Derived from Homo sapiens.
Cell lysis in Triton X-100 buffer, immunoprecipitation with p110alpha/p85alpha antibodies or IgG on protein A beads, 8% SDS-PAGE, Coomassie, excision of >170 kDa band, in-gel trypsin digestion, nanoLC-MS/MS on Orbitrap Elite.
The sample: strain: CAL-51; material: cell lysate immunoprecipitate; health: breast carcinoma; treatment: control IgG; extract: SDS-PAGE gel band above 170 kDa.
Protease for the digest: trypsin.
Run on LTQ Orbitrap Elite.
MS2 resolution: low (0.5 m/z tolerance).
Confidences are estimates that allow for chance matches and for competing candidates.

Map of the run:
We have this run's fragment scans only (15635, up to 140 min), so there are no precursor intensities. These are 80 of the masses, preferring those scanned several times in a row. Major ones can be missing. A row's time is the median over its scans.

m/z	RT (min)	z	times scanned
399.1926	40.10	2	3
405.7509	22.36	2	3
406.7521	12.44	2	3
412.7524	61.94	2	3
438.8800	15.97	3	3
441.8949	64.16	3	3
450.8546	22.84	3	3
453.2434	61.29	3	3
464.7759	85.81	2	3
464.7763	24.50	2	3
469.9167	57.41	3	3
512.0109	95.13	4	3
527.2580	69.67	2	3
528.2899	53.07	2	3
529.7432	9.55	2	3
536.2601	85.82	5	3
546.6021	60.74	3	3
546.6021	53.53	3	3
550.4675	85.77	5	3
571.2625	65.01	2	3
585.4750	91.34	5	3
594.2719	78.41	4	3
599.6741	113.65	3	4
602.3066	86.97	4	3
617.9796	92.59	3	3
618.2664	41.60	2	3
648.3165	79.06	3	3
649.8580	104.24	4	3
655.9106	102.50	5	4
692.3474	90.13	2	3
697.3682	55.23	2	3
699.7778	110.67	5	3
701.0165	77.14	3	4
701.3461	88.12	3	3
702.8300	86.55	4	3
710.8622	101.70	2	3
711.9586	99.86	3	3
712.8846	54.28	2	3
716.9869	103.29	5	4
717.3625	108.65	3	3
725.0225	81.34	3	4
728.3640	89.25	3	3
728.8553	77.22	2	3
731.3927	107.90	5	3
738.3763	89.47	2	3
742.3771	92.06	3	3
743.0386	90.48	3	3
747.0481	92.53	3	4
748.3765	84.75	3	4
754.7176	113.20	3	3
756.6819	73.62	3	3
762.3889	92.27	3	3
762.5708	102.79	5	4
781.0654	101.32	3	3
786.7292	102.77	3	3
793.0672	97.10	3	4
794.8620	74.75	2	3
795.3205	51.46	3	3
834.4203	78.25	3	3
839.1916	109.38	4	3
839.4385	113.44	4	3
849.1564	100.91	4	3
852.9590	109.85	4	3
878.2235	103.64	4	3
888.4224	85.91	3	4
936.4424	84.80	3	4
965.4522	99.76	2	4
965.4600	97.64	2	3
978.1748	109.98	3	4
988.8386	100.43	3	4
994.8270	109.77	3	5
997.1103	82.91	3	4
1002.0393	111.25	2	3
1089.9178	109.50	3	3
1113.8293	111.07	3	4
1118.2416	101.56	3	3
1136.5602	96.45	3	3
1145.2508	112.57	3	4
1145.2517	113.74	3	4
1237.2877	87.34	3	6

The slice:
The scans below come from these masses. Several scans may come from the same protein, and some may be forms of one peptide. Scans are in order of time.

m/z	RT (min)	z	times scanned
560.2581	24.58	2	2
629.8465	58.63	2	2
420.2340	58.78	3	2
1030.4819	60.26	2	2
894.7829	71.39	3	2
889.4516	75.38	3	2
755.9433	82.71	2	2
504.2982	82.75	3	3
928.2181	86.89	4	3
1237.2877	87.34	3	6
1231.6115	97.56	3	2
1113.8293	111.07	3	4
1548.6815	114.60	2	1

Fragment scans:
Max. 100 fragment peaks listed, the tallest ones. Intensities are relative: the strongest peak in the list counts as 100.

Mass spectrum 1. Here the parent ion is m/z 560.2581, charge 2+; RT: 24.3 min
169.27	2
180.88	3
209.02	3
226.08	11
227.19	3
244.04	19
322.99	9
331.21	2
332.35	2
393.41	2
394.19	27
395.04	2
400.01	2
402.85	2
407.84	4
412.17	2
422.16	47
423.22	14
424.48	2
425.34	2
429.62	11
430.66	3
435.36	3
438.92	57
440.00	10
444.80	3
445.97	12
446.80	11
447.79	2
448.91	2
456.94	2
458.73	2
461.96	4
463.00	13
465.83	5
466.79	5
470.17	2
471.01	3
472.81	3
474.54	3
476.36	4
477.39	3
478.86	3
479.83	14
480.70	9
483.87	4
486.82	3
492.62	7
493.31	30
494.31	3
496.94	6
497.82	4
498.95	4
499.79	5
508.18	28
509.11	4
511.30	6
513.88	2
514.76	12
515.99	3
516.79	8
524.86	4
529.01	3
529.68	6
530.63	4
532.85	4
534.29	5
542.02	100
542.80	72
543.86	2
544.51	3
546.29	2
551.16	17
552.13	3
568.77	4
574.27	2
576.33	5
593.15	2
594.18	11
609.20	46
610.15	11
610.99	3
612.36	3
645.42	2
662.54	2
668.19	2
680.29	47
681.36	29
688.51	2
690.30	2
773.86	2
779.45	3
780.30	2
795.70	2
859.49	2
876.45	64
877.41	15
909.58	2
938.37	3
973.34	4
Ranked matches:
* ENPVATNSC[+57.0215]K | confident, 99%
Source protein: Zinc finger E-box-binding homeobox 1 (ZEB1, P37275)
Peak annotations: 876.45: y8, 438.92: y8²⁺, 680.29: y6, 422.16: b4-H2O, 609.20: y5, 493.31: b5-H2O, 508.18: y4, 394.19: y3, 244.04: b2, 551.16: p-H2O²⁺, 877.41: y8+i, 226.08: b2-H2O, 610.15: y5+i, 594.18: b6-H2O, 322.99: b3-H2O, 511.30: b5, 973.34: b9, 509.11: y4+i, 612.36: b6, 494.31: b5-H2O+i, 412.17: a4, 395.04: y3+i

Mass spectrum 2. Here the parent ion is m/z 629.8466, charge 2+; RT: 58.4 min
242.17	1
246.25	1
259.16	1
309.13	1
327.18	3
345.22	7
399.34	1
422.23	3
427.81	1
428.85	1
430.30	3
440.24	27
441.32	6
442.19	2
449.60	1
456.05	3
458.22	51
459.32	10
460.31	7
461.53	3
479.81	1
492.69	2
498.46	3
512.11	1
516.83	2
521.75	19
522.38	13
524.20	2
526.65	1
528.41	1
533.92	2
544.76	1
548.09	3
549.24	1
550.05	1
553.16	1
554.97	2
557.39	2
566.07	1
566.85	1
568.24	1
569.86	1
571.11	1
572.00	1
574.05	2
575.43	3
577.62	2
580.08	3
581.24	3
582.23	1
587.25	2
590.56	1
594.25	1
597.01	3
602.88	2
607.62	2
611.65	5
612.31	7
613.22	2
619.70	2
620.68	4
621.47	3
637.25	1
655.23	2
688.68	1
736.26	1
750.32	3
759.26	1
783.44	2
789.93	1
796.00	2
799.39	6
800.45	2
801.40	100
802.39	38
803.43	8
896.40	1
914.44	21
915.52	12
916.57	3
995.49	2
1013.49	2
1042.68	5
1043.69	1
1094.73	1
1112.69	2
Ranked matches:
* SEKLPEDLTVK | confident, 99%
Source protein: Zinc finger E-box-binding homeobox 1 (ZEB1, P37275)
Peak annotations: 801.40: y7, 458.22: b4, 802.39: y7+i, 440.24: b4-H2O, 914.44: y8, 521.75: y9²⁺, 915.52: y8+i, 459.32: b4+i, 345.22: b3, 460.31: y4, 799.39: b7, 1042.68: y9, 575.43: y5, 327.18: b3-H2O, 430.30: a4, 995.49: b9-H2O, 800.45: b7+i, 783.44: y7-H2O, 557.39: y5-H2O, 1043.69: y9+i

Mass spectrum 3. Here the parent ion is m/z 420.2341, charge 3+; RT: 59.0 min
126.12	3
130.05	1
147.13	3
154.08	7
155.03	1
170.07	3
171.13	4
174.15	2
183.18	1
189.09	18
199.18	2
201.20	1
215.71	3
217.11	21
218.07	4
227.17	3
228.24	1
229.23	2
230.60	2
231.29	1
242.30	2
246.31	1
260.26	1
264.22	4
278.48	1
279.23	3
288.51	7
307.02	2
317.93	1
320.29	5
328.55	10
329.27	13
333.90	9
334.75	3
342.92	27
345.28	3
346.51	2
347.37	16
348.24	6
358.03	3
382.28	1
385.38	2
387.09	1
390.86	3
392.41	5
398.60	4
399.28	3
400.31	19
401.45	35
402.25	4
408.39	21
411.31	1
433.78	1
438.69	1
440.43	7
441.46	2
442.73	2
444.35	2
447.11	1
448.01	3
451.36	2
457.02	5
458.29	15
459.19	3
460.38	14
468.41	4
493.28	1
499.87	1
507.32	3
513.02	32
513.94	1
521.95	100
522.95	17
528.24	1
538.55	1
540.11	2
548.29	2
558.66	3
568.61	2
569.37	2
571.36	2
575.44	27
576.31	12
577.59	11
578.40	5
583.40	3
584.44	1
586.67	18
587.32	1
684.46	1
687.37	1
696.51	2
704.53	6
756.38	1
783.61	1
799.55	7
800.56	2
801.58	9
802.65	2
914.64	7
Same neutral mass as scan 2, at another charge. Shared peaks include scan 2's b3, b4, b7, y4, y5, y7, y8 and y9²⁺.
Ranked matches:
* SEKLPEDLTVK | confident, 99%
Source protein: Zinc finger E-box-binding homeobox 1 (ZEB1, P37275)
Peak annotations: 521.95: y9²⁺, 401.45: y7²⁺, 513.02: y9-H2O²⁺, 575.44: y5, 342.92: b6²⁺, 217.11: b2, 400.31: b7²⁺, 189.09: a2, 586.67: y10²⁺, 347.37: y3, 458.29: b4, 460.38: y4, 329.27: y3-H2O, 576.31: y5+i, 577.59: y10-H2O²⁺, 801.58: y7, 333.90: b6-H2O²⁺, 799.55: b7, 440.43: b4-H2O, 914.64: y8, 704.53: y6, 457.02: b8²⁺, 345.28: b3, 147.13: y1, 459.19: b4+i, 507.32: b9²⁺, 229.23: y2-NH3, 199.18: b2-H2O, 802.65: y7+i, 441.46: b4-H2O+i, 800.56: b7+i

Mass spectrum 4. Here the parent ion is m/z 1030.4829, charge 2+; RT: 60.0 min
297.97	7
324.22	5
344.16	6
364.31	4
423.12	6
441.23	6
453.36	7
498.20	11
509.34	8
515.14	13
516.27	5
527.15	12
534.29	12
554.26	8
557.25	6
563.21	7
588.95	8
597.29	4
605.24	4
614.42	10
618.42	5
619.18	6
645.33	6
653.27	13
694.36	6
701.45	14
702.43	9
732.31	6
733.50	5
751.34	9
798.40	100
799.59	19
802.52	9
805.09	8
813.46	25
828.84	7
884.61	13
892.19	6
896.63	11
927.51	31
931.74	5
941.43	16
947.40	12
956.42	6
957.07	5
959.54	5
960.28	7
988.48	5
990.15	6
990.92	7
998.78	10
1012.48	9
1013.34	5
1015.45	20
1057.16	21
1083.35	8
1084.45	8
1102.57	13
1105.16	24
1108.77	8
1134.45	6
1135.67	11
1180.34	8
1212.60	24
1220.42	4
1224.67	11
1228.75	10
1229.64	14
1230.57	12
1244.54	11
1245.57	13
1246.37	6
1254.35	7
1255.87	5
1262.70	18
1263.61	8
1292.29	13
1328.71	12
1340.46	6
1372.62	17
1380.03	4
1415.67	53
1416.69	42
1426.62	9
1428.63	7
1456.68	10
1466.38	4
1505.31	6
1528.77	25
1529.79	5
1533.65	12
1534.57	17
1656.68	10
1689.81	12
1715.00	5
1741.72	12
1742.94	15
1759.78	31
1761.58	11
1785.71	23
Ranked matches:
* M[+15.9949]QAGQISVQSSEPSSPEPGK | confident, 99%
Source protein: Zinc finger E-box-binding homeobox 1 (ZEB1, P37275)
Peak annotations: 798.40: y8, 1415.67: y14, 1416.69: y14+i, 927.51: y9, 1759.78: b17, 813.46: b8-H2O, 1528.77: y15, 1212.60: y12-NH3, 799.59: y8+i, 1262.70: b12, 941.43: b9-H2O, 1229.64: y12, 701.45: y7, 1245.57: b12-NH3, 515.14: b5-NH3, 1328.71: y13, 1230.57: y12+i, 1533.65: b15, 1741.72: b17-H2O, 1244.54: b12-H2O, 614.42: y6, 509.34: y5-H2O, 1263.61: b12+i, 1428.63: b14-H2O, 732.31: b7, 645.33: b6, 516.27: b5-NH3+i, 1529.79: y15+i, 957.07: y19²⁺, 959.54: b9, 597.29: y6-NH3

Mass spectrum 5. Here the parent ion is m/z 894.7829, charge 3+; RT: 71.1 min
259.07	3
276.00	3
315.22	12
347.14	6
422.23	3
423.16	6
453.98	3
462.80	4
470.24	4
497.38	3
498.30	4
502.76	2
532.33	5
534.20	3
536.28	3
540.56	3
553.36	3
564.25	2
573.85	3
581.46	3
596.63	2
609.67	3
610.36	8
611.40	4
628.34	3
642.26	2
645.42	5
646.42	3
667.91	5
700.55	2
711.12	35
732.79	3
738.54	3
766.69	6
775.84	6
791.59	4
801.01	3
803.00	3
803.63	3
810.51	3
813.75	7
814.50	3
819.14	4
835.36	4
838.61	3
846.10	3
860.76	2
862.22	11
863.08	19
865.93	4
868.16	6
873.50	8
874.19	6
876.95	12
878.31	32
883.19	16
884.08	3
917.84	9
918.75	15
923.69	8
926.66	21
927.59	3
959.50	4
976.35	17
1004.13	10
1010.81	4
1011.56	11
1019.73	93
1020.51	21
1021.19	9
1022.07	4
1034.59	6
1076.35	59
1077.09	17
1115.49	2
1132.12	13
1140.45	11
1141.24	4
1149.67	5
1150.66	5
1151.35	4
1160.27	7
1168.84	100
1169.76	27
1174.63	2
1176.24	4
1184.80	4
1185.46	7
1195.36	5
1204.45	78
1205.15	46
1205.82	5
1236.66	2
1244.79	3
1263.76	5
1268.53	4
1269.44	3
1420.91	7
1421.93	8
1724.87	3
Against scan 4, this peptide measures about 622.38 Da heavier. Shared peaks include scan 4's b6 and b9. Moved by the same mass: that scan's y6 to 1236.66 (y12 here), y8 to 1420.91 (y14 here).
Ranked matches:
* M[+15.9949]QAGQISVQSSEPSSPEPGKVNIPAK | confident, 99%
Source protein: Zinc finger E-box-binding homeobox 1 (ZEB1, P37275)
Peak annotations: 1168.84: y23²⁺, 1019.73: y20²⁺, 1204.45: y24²⁺, 1076.35: y21²⁺, 711.12: y14²⁺, 926.66: y18²⁺, 976.35: y19²⁺, 315.22: y3, 1140.45: y22²⁺, 862.22: y17²⁺, 917.84: y18-H2O²⁺ or y18-NH3²⁺, 1021.19: b20²⁺, 923.69: y9, 1420.91: y14, 1034.59: y10-H2O, 347.14: b3, 1149.67: y11, 645.42: b6, 532.33: b5, 1150.66: y11+i, 1184.80: b23²⁺, 819.14: y16²⁺, 959.50: b9, 628.34: b6-NH3, 276.00: b2, 259.07: b2-NH3, 646.42: b6+i, 1236.66: y12, 1115.49: b11-H2O

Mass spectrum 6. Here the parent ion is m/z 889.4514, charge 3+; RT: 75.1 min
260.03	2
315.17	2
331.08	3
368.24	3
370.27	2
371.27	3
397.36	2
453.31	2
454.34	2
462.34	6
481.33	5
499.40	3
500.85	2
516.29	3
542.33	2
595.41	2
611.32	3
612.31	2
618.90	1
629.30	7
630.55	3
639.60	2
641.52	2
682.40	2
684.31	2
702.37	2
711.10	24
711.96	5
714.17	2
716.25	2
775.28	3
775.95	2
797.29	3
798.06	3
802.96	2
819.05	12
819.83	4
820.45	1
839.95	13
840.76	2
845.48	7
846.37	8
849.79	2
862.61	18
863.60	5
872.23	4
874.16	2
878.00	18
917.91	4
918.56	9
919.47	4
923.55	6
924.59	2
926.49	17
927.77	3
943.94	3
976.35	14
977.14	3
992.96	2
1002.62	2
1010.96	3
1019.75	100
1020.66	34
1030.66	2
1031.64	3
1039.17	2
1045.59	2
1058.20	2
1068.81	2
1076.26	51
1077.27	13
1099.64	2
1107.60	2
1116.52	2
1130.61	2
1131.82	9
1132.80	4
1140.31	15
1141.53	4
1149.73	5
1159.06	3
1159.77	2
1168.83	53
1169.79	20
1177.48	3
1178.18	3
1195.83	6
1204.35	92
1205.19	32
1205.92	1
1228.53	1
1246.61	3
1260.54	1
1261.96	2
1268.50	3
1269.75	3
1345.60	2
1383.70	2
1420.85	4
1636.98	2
Relative to scan 5, this peptide measures about 15.99 Da lighter. The peaks in common include scan 5's y16²⁺, y17²⁺, y19²⁺, y20²⁺, y21²⁺, y22²⁺, y23²⁺ and y24²⁺. Shifted by that mass: that scan's b3 to 331.08, b5 to 516.29, b6 to 629.30.
Ranked matches:
* MQAGQISVQSSEPSSPEPGKVNIPAK | confident, 99%
Source protein: Zinc finger E-box-binding homeobox 1 (ZEB1, P37275)
Peak annotations: 1019.75: y20²⁺, 1204.35: y24²⁺, 1168.83: y23²⁺, 1076.26: y21²⁺, 711.10: y14²⁺, 862.61: y17²⁺, 926.49: y18²⁺ or b9-NH3, 1140.31: y22²⁺, 976.35: y19²⁺, 839.95: y25-H2O³⁺, 819.05: y16²⁺, 629.30: b6, 462.34: y9²⁺, 923.55: y9, 1149.73: y11, 1420.85: y14, 611.32: b6-H2O, 1246.61: b12, 331.08: b3, 516.29: b5, 542.33: y5, 1636.98: y16, 924.59: y9+i, 1030.66: b10, 612.31: b6-H2O+i

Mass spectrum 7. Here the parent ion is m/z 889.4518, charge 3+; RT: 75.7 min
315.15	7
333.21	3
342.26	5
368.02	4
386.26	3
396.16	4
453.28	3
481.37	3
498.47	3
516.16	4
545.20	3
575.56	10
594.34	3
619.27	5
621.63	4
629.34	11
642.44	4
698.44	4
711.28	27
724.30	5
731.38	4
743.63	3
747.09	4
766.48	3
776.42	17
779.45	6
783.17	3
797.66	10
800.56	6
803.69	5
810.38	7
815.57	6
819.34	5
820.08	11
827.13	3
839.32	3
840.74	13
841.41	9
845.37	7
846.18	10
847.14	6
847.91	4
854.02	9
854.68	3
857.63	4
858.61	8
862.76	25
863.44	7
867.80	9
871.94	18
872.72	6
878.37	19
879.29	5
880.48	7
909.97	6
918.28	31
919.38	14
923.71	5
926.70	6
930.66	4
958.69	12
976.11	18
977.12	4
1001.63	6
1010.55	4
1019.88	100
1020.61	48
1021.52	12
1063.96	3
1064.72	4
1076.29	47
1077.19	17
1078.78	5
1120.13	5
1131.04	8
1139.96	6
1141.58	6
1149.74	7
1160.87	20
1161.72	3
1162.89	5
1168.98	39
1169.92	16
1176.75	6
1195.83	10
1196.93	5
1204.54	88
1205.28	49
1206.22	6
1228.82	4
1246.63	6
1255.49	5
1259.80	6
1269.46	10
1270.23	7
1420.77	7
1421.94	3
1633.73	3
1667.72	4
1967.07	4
The same precursor as scan 6. Shared peaks include that scan's y14, y14²⁺, y17²⁺, y19²⁺, y20²⁺, y21²⁺, y23²⁺ and y24²⁺.
Ranked matches:
* MQAGQISVQSSEPSSPEPGKVNIPAK | confident, 98%
Source protein: Zinc finger E-box-binding homeobox 1 (ZEB1, P37275)
Peak annotations: 1019.88: y20²⁺, 1204.54: y24²⁺, 1076.29: y21²⁺, 1168.98: y23²⁺, 711.28: y14²⁺, 862.76: y17²⁺, 976.11: y19²⁺, 629.34: b6, 846.18: y25³⁺, 575.56: y11²⁺ or y17³⁺, 1131.04: y22-H2O²⁺, 315.15: y3, 1149.74: y11, 1420.77: y14, 926.70: y18²⁺, 1176.75: b23²⁺, 1246.63: b12, 815.57: b8, 923.71: y9, 1120.13: b22²⁺, 516.16: b5, 1421.94: y14+i

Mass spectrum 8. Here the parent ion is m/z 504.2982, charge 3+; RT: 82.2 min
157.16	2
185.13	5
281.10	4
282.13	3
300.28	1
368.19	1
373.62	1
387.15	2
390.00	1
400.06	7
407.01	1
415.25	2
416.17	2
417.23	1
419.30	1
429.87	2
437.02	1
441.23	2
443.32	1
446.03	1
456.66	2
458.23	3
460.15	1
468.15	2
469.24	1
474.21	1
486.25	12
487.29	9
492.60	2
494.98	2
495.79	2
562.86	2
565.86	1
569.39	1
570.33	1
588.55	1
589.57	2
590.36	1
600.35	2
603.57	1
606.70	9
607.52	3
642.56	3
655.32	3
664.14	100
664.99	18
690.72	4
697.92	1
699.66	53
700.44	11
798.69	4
Ranked matches:
* IADSVNLPLDVVKK | confident, 99%
Source protein: Zinc finger E-box-binding homeobox 1 (ZEB1, P37275)
Peak annotations: 664.14: y12²⁺, 699.66: y13²⁺, 486.25: b5, 606.70: y11²⁺, 400.06: y7²⁺, 185.13: b2, 798.69: y7, 458.23: a5, 562.86: y10²⁺, 387.15: b4

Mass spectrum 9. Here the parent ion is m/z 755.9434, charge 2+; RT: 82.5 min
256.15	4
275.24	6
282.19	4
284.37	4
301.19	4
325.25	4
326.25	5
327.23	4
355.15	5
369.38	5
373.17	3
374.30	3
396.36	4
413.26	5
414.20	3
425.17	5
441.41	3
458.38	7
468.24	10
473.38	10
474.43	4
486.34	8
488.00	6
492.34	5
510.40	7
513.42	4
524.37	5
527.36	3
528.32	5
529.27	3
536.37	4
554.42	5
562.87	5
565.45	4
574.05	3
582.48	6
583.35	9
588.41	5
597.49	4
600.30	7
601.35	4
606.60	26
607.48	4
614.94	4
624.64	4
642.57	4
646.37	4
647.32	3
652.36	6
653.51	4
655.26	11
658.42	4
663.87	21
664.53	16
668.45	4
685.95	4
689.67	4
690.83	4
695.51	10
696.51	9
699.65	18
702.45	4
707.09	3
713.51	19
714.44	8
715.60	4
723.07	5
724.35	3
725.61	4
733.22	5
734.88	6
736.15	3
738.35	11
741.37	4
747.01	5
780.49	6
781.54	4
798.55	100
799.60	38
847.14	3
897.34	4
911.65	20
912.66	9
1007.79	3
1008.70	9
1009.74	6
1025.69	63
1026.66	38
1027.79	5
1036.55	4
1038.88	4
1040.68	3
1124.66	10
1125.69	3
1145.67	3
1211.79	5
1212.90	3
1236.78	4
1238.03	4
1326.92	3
The same neutral mass as scan 8, at another charge and at about the same time. Recurring here: scan 8's b5, y7, y11²⁺, y12²⁺ and y13²⁺.
Ranked matches:
* IADSVNLPLDVVKK | confident, 99%
Source protein: Zinc finger E-box-binding homeobox 1 (ZEB1, P37275)
Peak annotations: 798.55: y7, 1025.69: y9, 1026.66: y9+i, 799.60: y7+i, 606.60: y11²⁺, 663.87: y12²⁺, 911.65: y8, 713.51: b7, 699.65: y13²⁺, 473.38: y4, 1124.66: y10, 468.24: b5-H2O, 695.51: b7-H2O, 583.35: b6-NH3, 1008.70: y9-NH3, 912.66: y8+i, 714.44: b7+i, 486.34: b5, 458.38: a5, 600.30: b6, 275.24: y2, 1009.74: y9-NH3+i, 588.41: y5, 1211.79: y11, 474.43: y4+i, 1236.78: b12, 282.19: b3-H2O, 601.35: b6+i, 1212.90: y11+i, 1125.69: y10+i, 374.30: y3

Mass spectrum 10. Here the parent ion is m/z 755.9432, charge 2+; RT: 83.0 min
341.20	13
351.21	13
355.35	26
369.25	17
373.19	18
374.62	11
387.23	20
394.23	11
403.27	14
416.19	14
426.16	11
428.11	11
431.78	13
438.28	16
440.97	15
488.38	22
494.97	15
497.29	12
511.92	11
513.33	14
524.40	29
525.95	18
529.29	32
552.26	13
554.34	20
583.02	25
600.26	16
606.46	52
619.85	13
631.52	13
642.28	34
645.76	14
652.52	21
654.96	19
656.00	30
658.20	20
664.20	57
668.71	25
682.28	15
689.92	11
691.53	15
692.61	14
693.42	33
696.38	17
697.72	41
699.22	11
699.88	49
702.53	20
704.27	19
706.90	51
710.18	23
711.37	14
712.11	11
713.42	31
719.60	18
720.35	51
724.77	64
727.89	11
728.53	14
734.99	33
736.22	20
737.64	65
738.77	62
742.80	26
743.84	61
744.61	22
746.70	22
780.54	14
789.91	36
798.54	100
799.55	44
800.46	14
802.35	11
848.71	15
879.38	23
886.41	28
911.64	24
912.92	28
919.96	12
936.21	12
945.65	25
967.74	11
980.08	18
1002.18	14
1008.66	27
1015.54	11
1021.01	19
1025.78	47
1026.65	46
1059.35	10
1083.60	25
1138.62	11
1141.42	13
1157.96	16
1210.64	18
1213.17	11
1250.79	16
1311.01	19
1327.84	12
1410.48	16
The same precursor as scan 9. The peaks in common include that scan's b6, b7, y7, y8, y9, y11²⁺, y12²⁺ and y13²⁺.
Ranked matches:
* IADSVNLPLDVVKK | confident, 99%
Source protein: Zinc finger E-box-binding homeobox 1 (ZEB1, P37275)
Peak annotations: 798.54: y7, 664.20: y12²⁺, 606.46: y11²⁺, 699.88: y13²⁺, 1025.78: y9, 799.55: y7+i, 713.42: b7, 911.64: y8, 387.23: b4, 696.38: b7-NH3, 369.25: b4-H2O, 600.26: b6

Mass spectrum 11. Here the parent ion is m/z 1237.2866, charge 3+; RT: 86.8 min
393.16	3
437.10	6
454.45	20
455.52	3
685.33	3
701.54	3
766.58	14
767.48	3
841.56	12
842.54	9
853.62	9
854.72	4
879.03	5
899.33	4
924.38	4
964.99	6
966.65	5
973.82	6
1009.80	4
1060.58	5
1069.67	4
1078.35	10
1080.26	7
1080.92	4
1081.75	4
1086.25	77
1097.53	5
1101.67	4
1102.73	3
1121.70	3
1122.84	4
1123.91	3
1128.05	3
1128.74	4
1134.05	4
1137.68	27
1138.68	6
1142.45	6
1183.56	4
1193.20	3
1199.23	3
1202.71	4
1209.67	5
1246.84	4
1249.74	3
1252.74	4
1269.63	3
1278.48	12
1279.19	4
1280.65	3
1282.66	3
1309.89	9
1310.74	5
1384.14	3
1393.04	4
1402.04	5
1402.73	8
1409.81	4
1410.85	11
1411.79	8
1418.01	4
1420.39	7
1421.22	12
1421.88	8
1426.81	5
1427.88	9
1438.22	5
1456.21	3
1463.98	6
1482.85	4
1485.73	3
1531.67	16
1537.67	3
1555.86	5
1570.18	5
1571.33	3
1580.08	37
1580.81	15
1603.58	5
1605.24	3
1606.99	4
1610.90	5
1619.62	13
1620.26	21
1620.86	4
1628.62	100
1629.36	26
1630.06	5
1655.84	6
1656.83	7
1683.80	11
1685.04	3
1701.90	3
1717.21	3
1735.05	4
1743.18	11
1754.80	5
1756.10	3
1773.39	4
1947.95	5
Ranked matches:
* QPTQPPPLPAAEAEKPESSVSSATGDGNLSPSQPPLK | confident, 99%
Source protein: Zinc finger E-box-binding homeobox 1 (ZEB1, P37275)
Peak annotations: 1628.62: y33²⁺, 1086.25: y33³⁺, 1580.08: y32²⁺, 1137.68: y11, 454.45: y4, 1531.67: y31²⁺, 766.58: y7, 1619.62: y33-H2O²⁺, 841.56: b8-H2O, 1278.48: b26-H2O²⁺, 1743.18: y35²⁺, 1683.80: y34-H2O²⁺ or y34-NH3²⁺, 1410.85: y14, 1078.35: y22²⁺, 1309.89: y13, 853.62: y8, 1427.88: b14, 1411.79: y14+i, 1138.68: y11+i, 1310.74: y13+i, 966.65: y9, 1081.75: b11-NH3, 1252.74: y12, 1409.81: b14-H2O, 1482.85: y30²⁺, 854.72: y8+i, 455.52: y4+i, 767.48: y7+i

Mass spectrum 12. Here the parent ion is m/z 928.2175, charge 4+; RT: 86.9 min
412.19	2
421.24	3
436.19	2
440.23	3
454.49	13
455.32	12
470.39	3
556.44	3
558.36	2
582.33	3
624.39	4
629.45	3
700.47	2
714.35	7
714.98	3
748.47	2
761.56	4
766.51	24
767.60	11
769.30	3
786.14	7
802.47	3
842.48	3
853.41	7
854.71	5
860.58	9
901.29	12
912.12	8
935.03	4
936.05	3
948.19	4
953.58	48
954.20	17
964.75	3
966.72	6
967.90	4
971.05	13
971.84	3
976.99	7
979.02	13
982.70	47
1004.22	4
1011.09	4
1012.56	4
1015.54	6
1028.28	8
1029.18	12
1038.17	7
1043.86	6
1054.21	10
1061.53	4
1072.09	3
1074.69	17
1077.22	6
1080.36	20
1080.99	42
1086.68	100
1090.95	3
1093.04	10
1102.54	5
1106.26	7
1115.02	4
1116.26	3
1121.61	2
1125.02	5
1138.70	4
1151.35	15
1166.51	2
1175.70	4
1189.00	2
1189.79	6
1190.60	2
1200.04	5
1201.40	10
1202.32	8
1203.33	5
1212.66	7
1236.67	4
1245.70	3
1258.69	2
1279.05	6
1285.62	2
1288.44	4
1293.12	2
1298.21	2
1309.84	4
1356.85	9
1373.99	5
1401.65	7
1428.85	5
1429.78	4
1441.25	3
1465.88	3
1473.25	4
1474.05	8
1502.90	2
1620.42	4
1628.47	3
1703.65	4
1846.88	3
The same neutral mass as scan 11, in a different charge state and at about the same time. Shared peaks include scan 11's y4, y7, y8, y9, y13 and y33²⁺.
Ranked matches:
* QPTQPPPLPAAEAEKPESSVSSATGDGNLSPSQPPLK | fairly confident, 90%
Source protein: Zinc finger E-box-binding homeobox 1 (ZEB1, P37275)
Peak annotations: 1080.99: y10, 766.51: y7, 454.49: y4, 767.60: y7+i, 1201.40: b24²⁺, 1028.28: b20²⁺, 853.41: y8, 966.72: y9, 967.90: y9+i, 1309.84: y13, 935.03: b18²⁺, 1628.47: y33²⁺, 582.33: y5, 842.48: b8-NH3, 748.47: y7-H2O

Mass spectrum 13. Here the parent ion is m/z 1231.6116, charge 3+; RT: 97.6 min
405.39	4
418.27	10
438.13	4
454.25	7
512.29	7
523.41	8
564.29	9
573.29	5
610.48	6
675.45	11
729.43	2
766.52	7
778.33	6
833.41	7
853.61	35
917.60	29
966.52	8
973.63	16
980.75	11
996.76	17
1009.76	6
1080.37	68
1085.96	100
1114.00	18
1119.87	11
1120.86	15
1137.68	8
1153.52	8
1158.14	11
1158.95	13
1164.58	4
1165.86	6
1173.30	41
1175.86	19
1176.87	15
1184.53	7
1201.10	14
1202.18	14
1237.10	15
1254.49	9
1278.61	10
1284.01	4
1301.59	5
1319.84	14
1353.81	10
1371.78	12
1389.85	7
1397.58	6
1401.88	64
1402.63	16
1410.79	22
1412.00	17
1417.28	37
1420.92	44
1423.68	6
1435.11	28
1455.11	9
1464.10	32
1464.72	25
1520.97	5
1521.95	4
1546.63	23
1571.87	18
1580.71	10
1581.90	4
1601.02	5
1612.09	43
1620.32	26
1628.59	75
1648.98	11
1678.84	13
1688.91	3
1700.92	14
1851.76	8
Compared with scan 11, this peptide measures about 17.02 Da lighter. Recurring here: scan 11's y4, y7, y8, y9, y11, y33²⁺ and y33³⁺.
Ranked matches:
* [-17.0265]-QPTQPPPLPAAEAEKPESSVSSATGDGNLSPSQPPLK | fairly confident, 90%
Source protein: Zinc finger E-box-binding homeobox 1 (ZEB1, P37275)
Peak annotations: 1085.96: y33³⁺, 1628.59: y33²⁺, 1080.37: y10, 1420.92: b29²⁺, 1417.28: y29-H2O²⁺, 853.61: y8, 1464.10: b30²⁺, 917.60: b18-H2O²⁺, 1620.32: b33²⁺, 1410.79: y14 or b14, 1278.61: b26²⁺, 564.29: y5-H2O, 1137.68: y11, 966.52: y9, 766.52: y7, 454.25: y4, 1520.97: b15-H2O, 438.13: b4, 1521.95: b15-H2O+i, 729.43: b7

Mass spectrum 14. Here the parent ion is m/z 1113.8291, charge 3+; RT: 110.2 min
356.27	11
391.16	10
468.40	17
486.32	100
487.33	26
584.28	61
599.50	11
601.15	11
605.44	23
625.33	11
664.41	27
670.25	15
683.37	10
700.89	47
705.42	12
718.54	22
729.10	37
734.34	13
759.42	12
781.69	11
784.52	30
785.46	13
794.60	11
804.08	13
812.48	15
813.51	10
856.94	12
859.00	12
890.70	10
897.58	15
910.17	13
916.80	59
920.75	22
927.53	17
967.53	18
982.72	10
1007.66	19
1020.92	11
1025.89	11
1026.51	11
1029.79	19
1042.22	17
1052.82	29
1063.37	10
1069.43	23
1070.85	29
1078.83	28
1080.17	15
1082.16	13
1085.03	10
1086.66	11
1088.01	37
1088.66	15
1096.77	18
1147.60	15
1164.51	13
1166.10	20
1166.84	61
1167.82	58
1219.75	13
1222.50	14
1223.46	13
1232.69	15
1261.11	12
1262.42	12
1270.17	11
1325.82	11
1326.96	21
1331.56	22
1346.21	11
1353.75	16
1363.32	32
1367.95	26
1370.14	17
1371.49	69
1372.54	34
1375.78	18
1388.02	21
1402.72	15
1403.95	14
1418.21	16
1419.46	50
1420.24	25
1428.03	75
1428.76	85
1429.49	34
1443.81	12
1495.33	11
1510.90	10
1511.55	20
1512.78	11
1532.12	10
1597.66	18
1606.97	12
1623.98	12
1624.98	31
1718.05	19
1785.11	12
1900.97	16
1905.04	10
Ranked matches:
* DKSFEGGVNDSTC[+57.0215]LLC[+57.0215]DDC[+57.0215]PGDINALPELK | fairly confident, 90%
Source protein: Zinc finger E-box-binding homeobox 1 (ZEB1, P37275)
Peak annotations: 486.32: y4, 1428.03: b26²⁺, 1371.49: b25²⁺, 1166.84: y11, 584.28: y11²⁺, 784.52: y7, 664.41: b6, 487.33: y4+i, 1007.66: b18²⁺, 1597.66: b29²⁺, 897.58: y8, 812.48: b15²⁺, 785.46: y7+i, 1164.51: b21²⁺, 1623.98: b15, 859.00: y15²⁺, 599.50: y5, 1510.90: b14

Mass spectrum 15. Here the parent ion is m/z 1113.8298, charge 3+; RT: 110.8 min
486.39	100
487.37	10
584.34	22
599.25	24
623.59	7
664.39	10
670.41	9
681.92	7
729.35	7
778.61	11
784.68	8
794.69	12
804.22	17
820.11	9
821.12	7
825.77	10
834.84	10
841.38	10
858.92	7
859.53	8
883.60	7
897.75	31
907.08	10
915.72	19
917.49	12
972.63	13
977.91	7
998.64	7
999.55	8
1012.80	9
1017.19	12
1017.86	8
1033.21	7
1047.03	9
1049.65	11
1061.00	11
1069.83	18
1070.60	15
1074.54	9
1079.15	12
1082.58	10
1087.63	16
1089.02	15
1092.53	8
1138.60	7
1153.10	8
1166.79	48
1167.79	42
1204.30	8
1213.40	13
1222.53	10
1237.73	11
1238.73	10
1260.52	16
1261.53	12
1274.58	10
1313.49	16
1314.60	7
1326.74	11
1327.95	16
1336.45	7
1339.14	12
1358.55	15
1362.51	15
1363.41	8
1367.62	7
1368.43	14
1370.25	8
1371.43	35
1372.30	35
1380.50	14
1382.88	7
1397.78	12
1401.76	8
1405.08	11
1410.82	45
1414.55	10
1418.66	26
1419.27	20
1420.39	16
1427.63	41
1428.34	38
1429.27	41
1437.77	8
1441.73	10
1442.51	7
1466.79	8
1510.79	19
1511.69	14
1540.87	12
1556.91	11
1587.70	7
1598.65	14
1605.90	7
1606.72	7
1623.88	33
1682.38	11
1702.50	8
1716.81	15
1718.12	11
Same precursor as scan 14. The peaks in common include scan 14's b15, b25²⁺, b26²⁺, y4, y7, y8, y11 and y15²⁺.
Ranked matches:
* DKSFEGGVNDSTC[+57.0215]LLC[+57.0215]DDC[+57.0215]PGDINALPELK | confident, 99%
Source protein: Zinc finger E-box-binding homeobox 1 (ZEB1, P37275)
Peak annotations: 486.39: y4, 1166.79: y11, 1167.79: y11+i, 1427.63: b26²⁺, 1371.43: b25²⁺, 1623.88: b15, 897.75: y8, 915.72: y16²⁺, 1510.79: b14, 1087.63: b19²⁺, 1716.81: y15, 1511.69: b14+i, 917.49: b9-NH3, 1540.87: b28²⁺, 1397.78: b13, 1237.73: b12, 1556.91: y14, 1326.74: y12, 1049.65: b10, 1238.73: b12+i, 487.37: y4+i, 664.39: b6, 1441.73: y13, 1012.80: y9, 670.41: y6, 784.68: y7, 883.60: b16-H2O²⁺, 858.92: y15²⁺, 1605.90: b15-H2O, 998.64: b18-H2O²⁺

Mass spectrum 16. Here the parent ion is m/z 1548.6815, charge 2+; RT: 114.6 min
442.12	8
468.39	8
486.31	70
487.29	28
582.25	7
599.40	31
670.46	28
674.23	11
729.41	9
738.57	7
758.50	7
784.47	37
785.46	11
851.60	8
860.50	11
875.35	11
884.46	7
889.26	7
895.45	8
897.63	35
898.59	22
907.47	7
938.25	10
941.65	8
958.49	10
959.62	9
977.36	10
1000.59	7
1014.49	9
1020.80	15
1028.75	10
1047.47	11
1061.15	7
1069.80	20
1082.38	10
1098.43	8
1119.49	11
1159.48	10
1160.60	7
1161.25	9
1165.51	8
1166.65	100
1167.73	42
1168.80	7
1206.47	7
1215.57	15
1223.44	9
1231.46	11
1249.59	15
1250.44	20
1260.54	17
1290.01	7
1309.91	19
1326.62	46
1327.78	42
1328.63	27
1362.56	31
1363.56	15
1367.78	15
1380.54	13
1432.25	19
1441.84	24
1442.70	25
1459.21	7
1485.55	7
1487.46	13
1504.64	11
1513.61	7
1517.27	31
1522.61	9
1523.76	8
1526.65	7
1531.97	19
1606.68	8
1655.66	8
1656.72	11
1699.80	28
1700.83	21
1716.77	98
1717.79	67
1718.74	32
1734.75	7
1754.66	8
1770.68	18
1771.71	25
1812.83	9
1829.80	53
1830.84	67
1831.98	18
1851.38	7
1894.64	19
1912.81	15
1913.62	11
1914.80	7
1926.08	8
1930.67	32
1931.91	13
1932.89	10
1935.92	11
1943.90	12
Compared with scan 14, the neutral mass is about 243.12 Da lighter. Shared peaks include that scan's y4, y5, y7, y8 and y11. Shifted by that mass: that scan's b15 to 1380.54 (b13 here).
Ranked matches:
* SFEGGVNDSTC[+57.0215]LLC[+57.0215]DDC[+57.0215]PGDINALPELK | fairly confident, 90%
Source protein: Zinc finger E-box-binding homeobox 1 (ZEB1, P37275)
Peak annotations: 1166.65: y11, 1716.77: y15, 486.31: y4, 1717.79: y15+i, 1830.84: y16+i, 1829.80: y16, 1326.62: y12, 1327.78: y12+i, 1167.73: y11+i, 784.47: y7, 897.63: y8, 1930.67: b17, 599.40: y5, 1362.56: b13-H2O, 487.29: y4+i, 670.46: y6, 1442.70: y13+i, 1771.71: b16+i, 1441.84: y13, 898.59: y8+i, 1250.44: b12-NH3, 1770.68: b16, 1260.54: y22²⁺, 1249.59: b12-H2O, 1912.81: b17-H2O, 1380.54: b13, 1913.62: b17-H2O+i, 674.23: b7-NH3, 785.46: y7+i, 875.35: b9-H2O, 977.36: b10-NH3, 1812.83: y16-NH3, 1522.61: b14-H2O, 1523.76: b14-H2O+i, 1655.66: b15, 468.39: y4-H2O

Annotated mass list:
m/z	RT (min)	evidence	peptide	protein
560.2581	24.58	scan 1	ENPVATNSC[+57.0215]K	ZEB1
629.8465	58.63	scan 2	SEKLPEDLTVK	ZEB1
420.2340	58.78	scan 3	SEKLPEDLTVK	ZEB1
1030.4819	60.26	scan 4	M[+15.9949]QAGQISVQSSEPSSPEPGK	ZEB1
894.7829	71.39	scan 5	M[+15.9949]QAGQISVQSSEPSSPEPGKVNIPAK	ZEB1
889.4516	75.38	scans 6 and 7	MQAGQISVQSSEPSSPEPGKVNIPAK	ZEB1
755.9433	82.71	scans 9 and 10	IADSVNLPLDVVKK	ZEB1
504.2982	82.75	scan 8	IADSVNLPLDVVKK	ZEB1
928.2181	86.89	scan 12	QPTQPPPLPAAEAEKPESSVSSATGDGNLSPSQPPLK	ZEB1
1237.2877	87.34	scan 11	QPTQPPPLPAAEAEKPESSVSSATGDGNLSPSQPPLK	ZEB1
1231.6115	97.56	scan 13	[-17.0265]-QPTQPPPLPAAEAEKPESSVSSATGDGNLSPSQPPLK	ZEB1
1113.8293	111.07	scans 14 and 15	DKSFEGGVNDSTC[+57.0215]LLC[+57.0215]DDC[+57.0215]PGDINALPELK	ZEB1
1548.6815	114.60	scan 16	SFEGGVNDSTC[+57.0215]LLC[+57.0215]DDC[+57.0215]PGDINALPELK	ZEB1

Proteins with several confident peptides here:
- Scans 1, 2, 3, 4, 5, 6, 7, 8, 9, 10, 11, 12, 13, 14, 15 and 16: 8 peptides of Zinc finger E-box-binding homeobox 1 (ZEB1, P37275). These scans cover residues 495-515, 519-548, 554-590, 614-627 and 632-657 of its 1124 residues.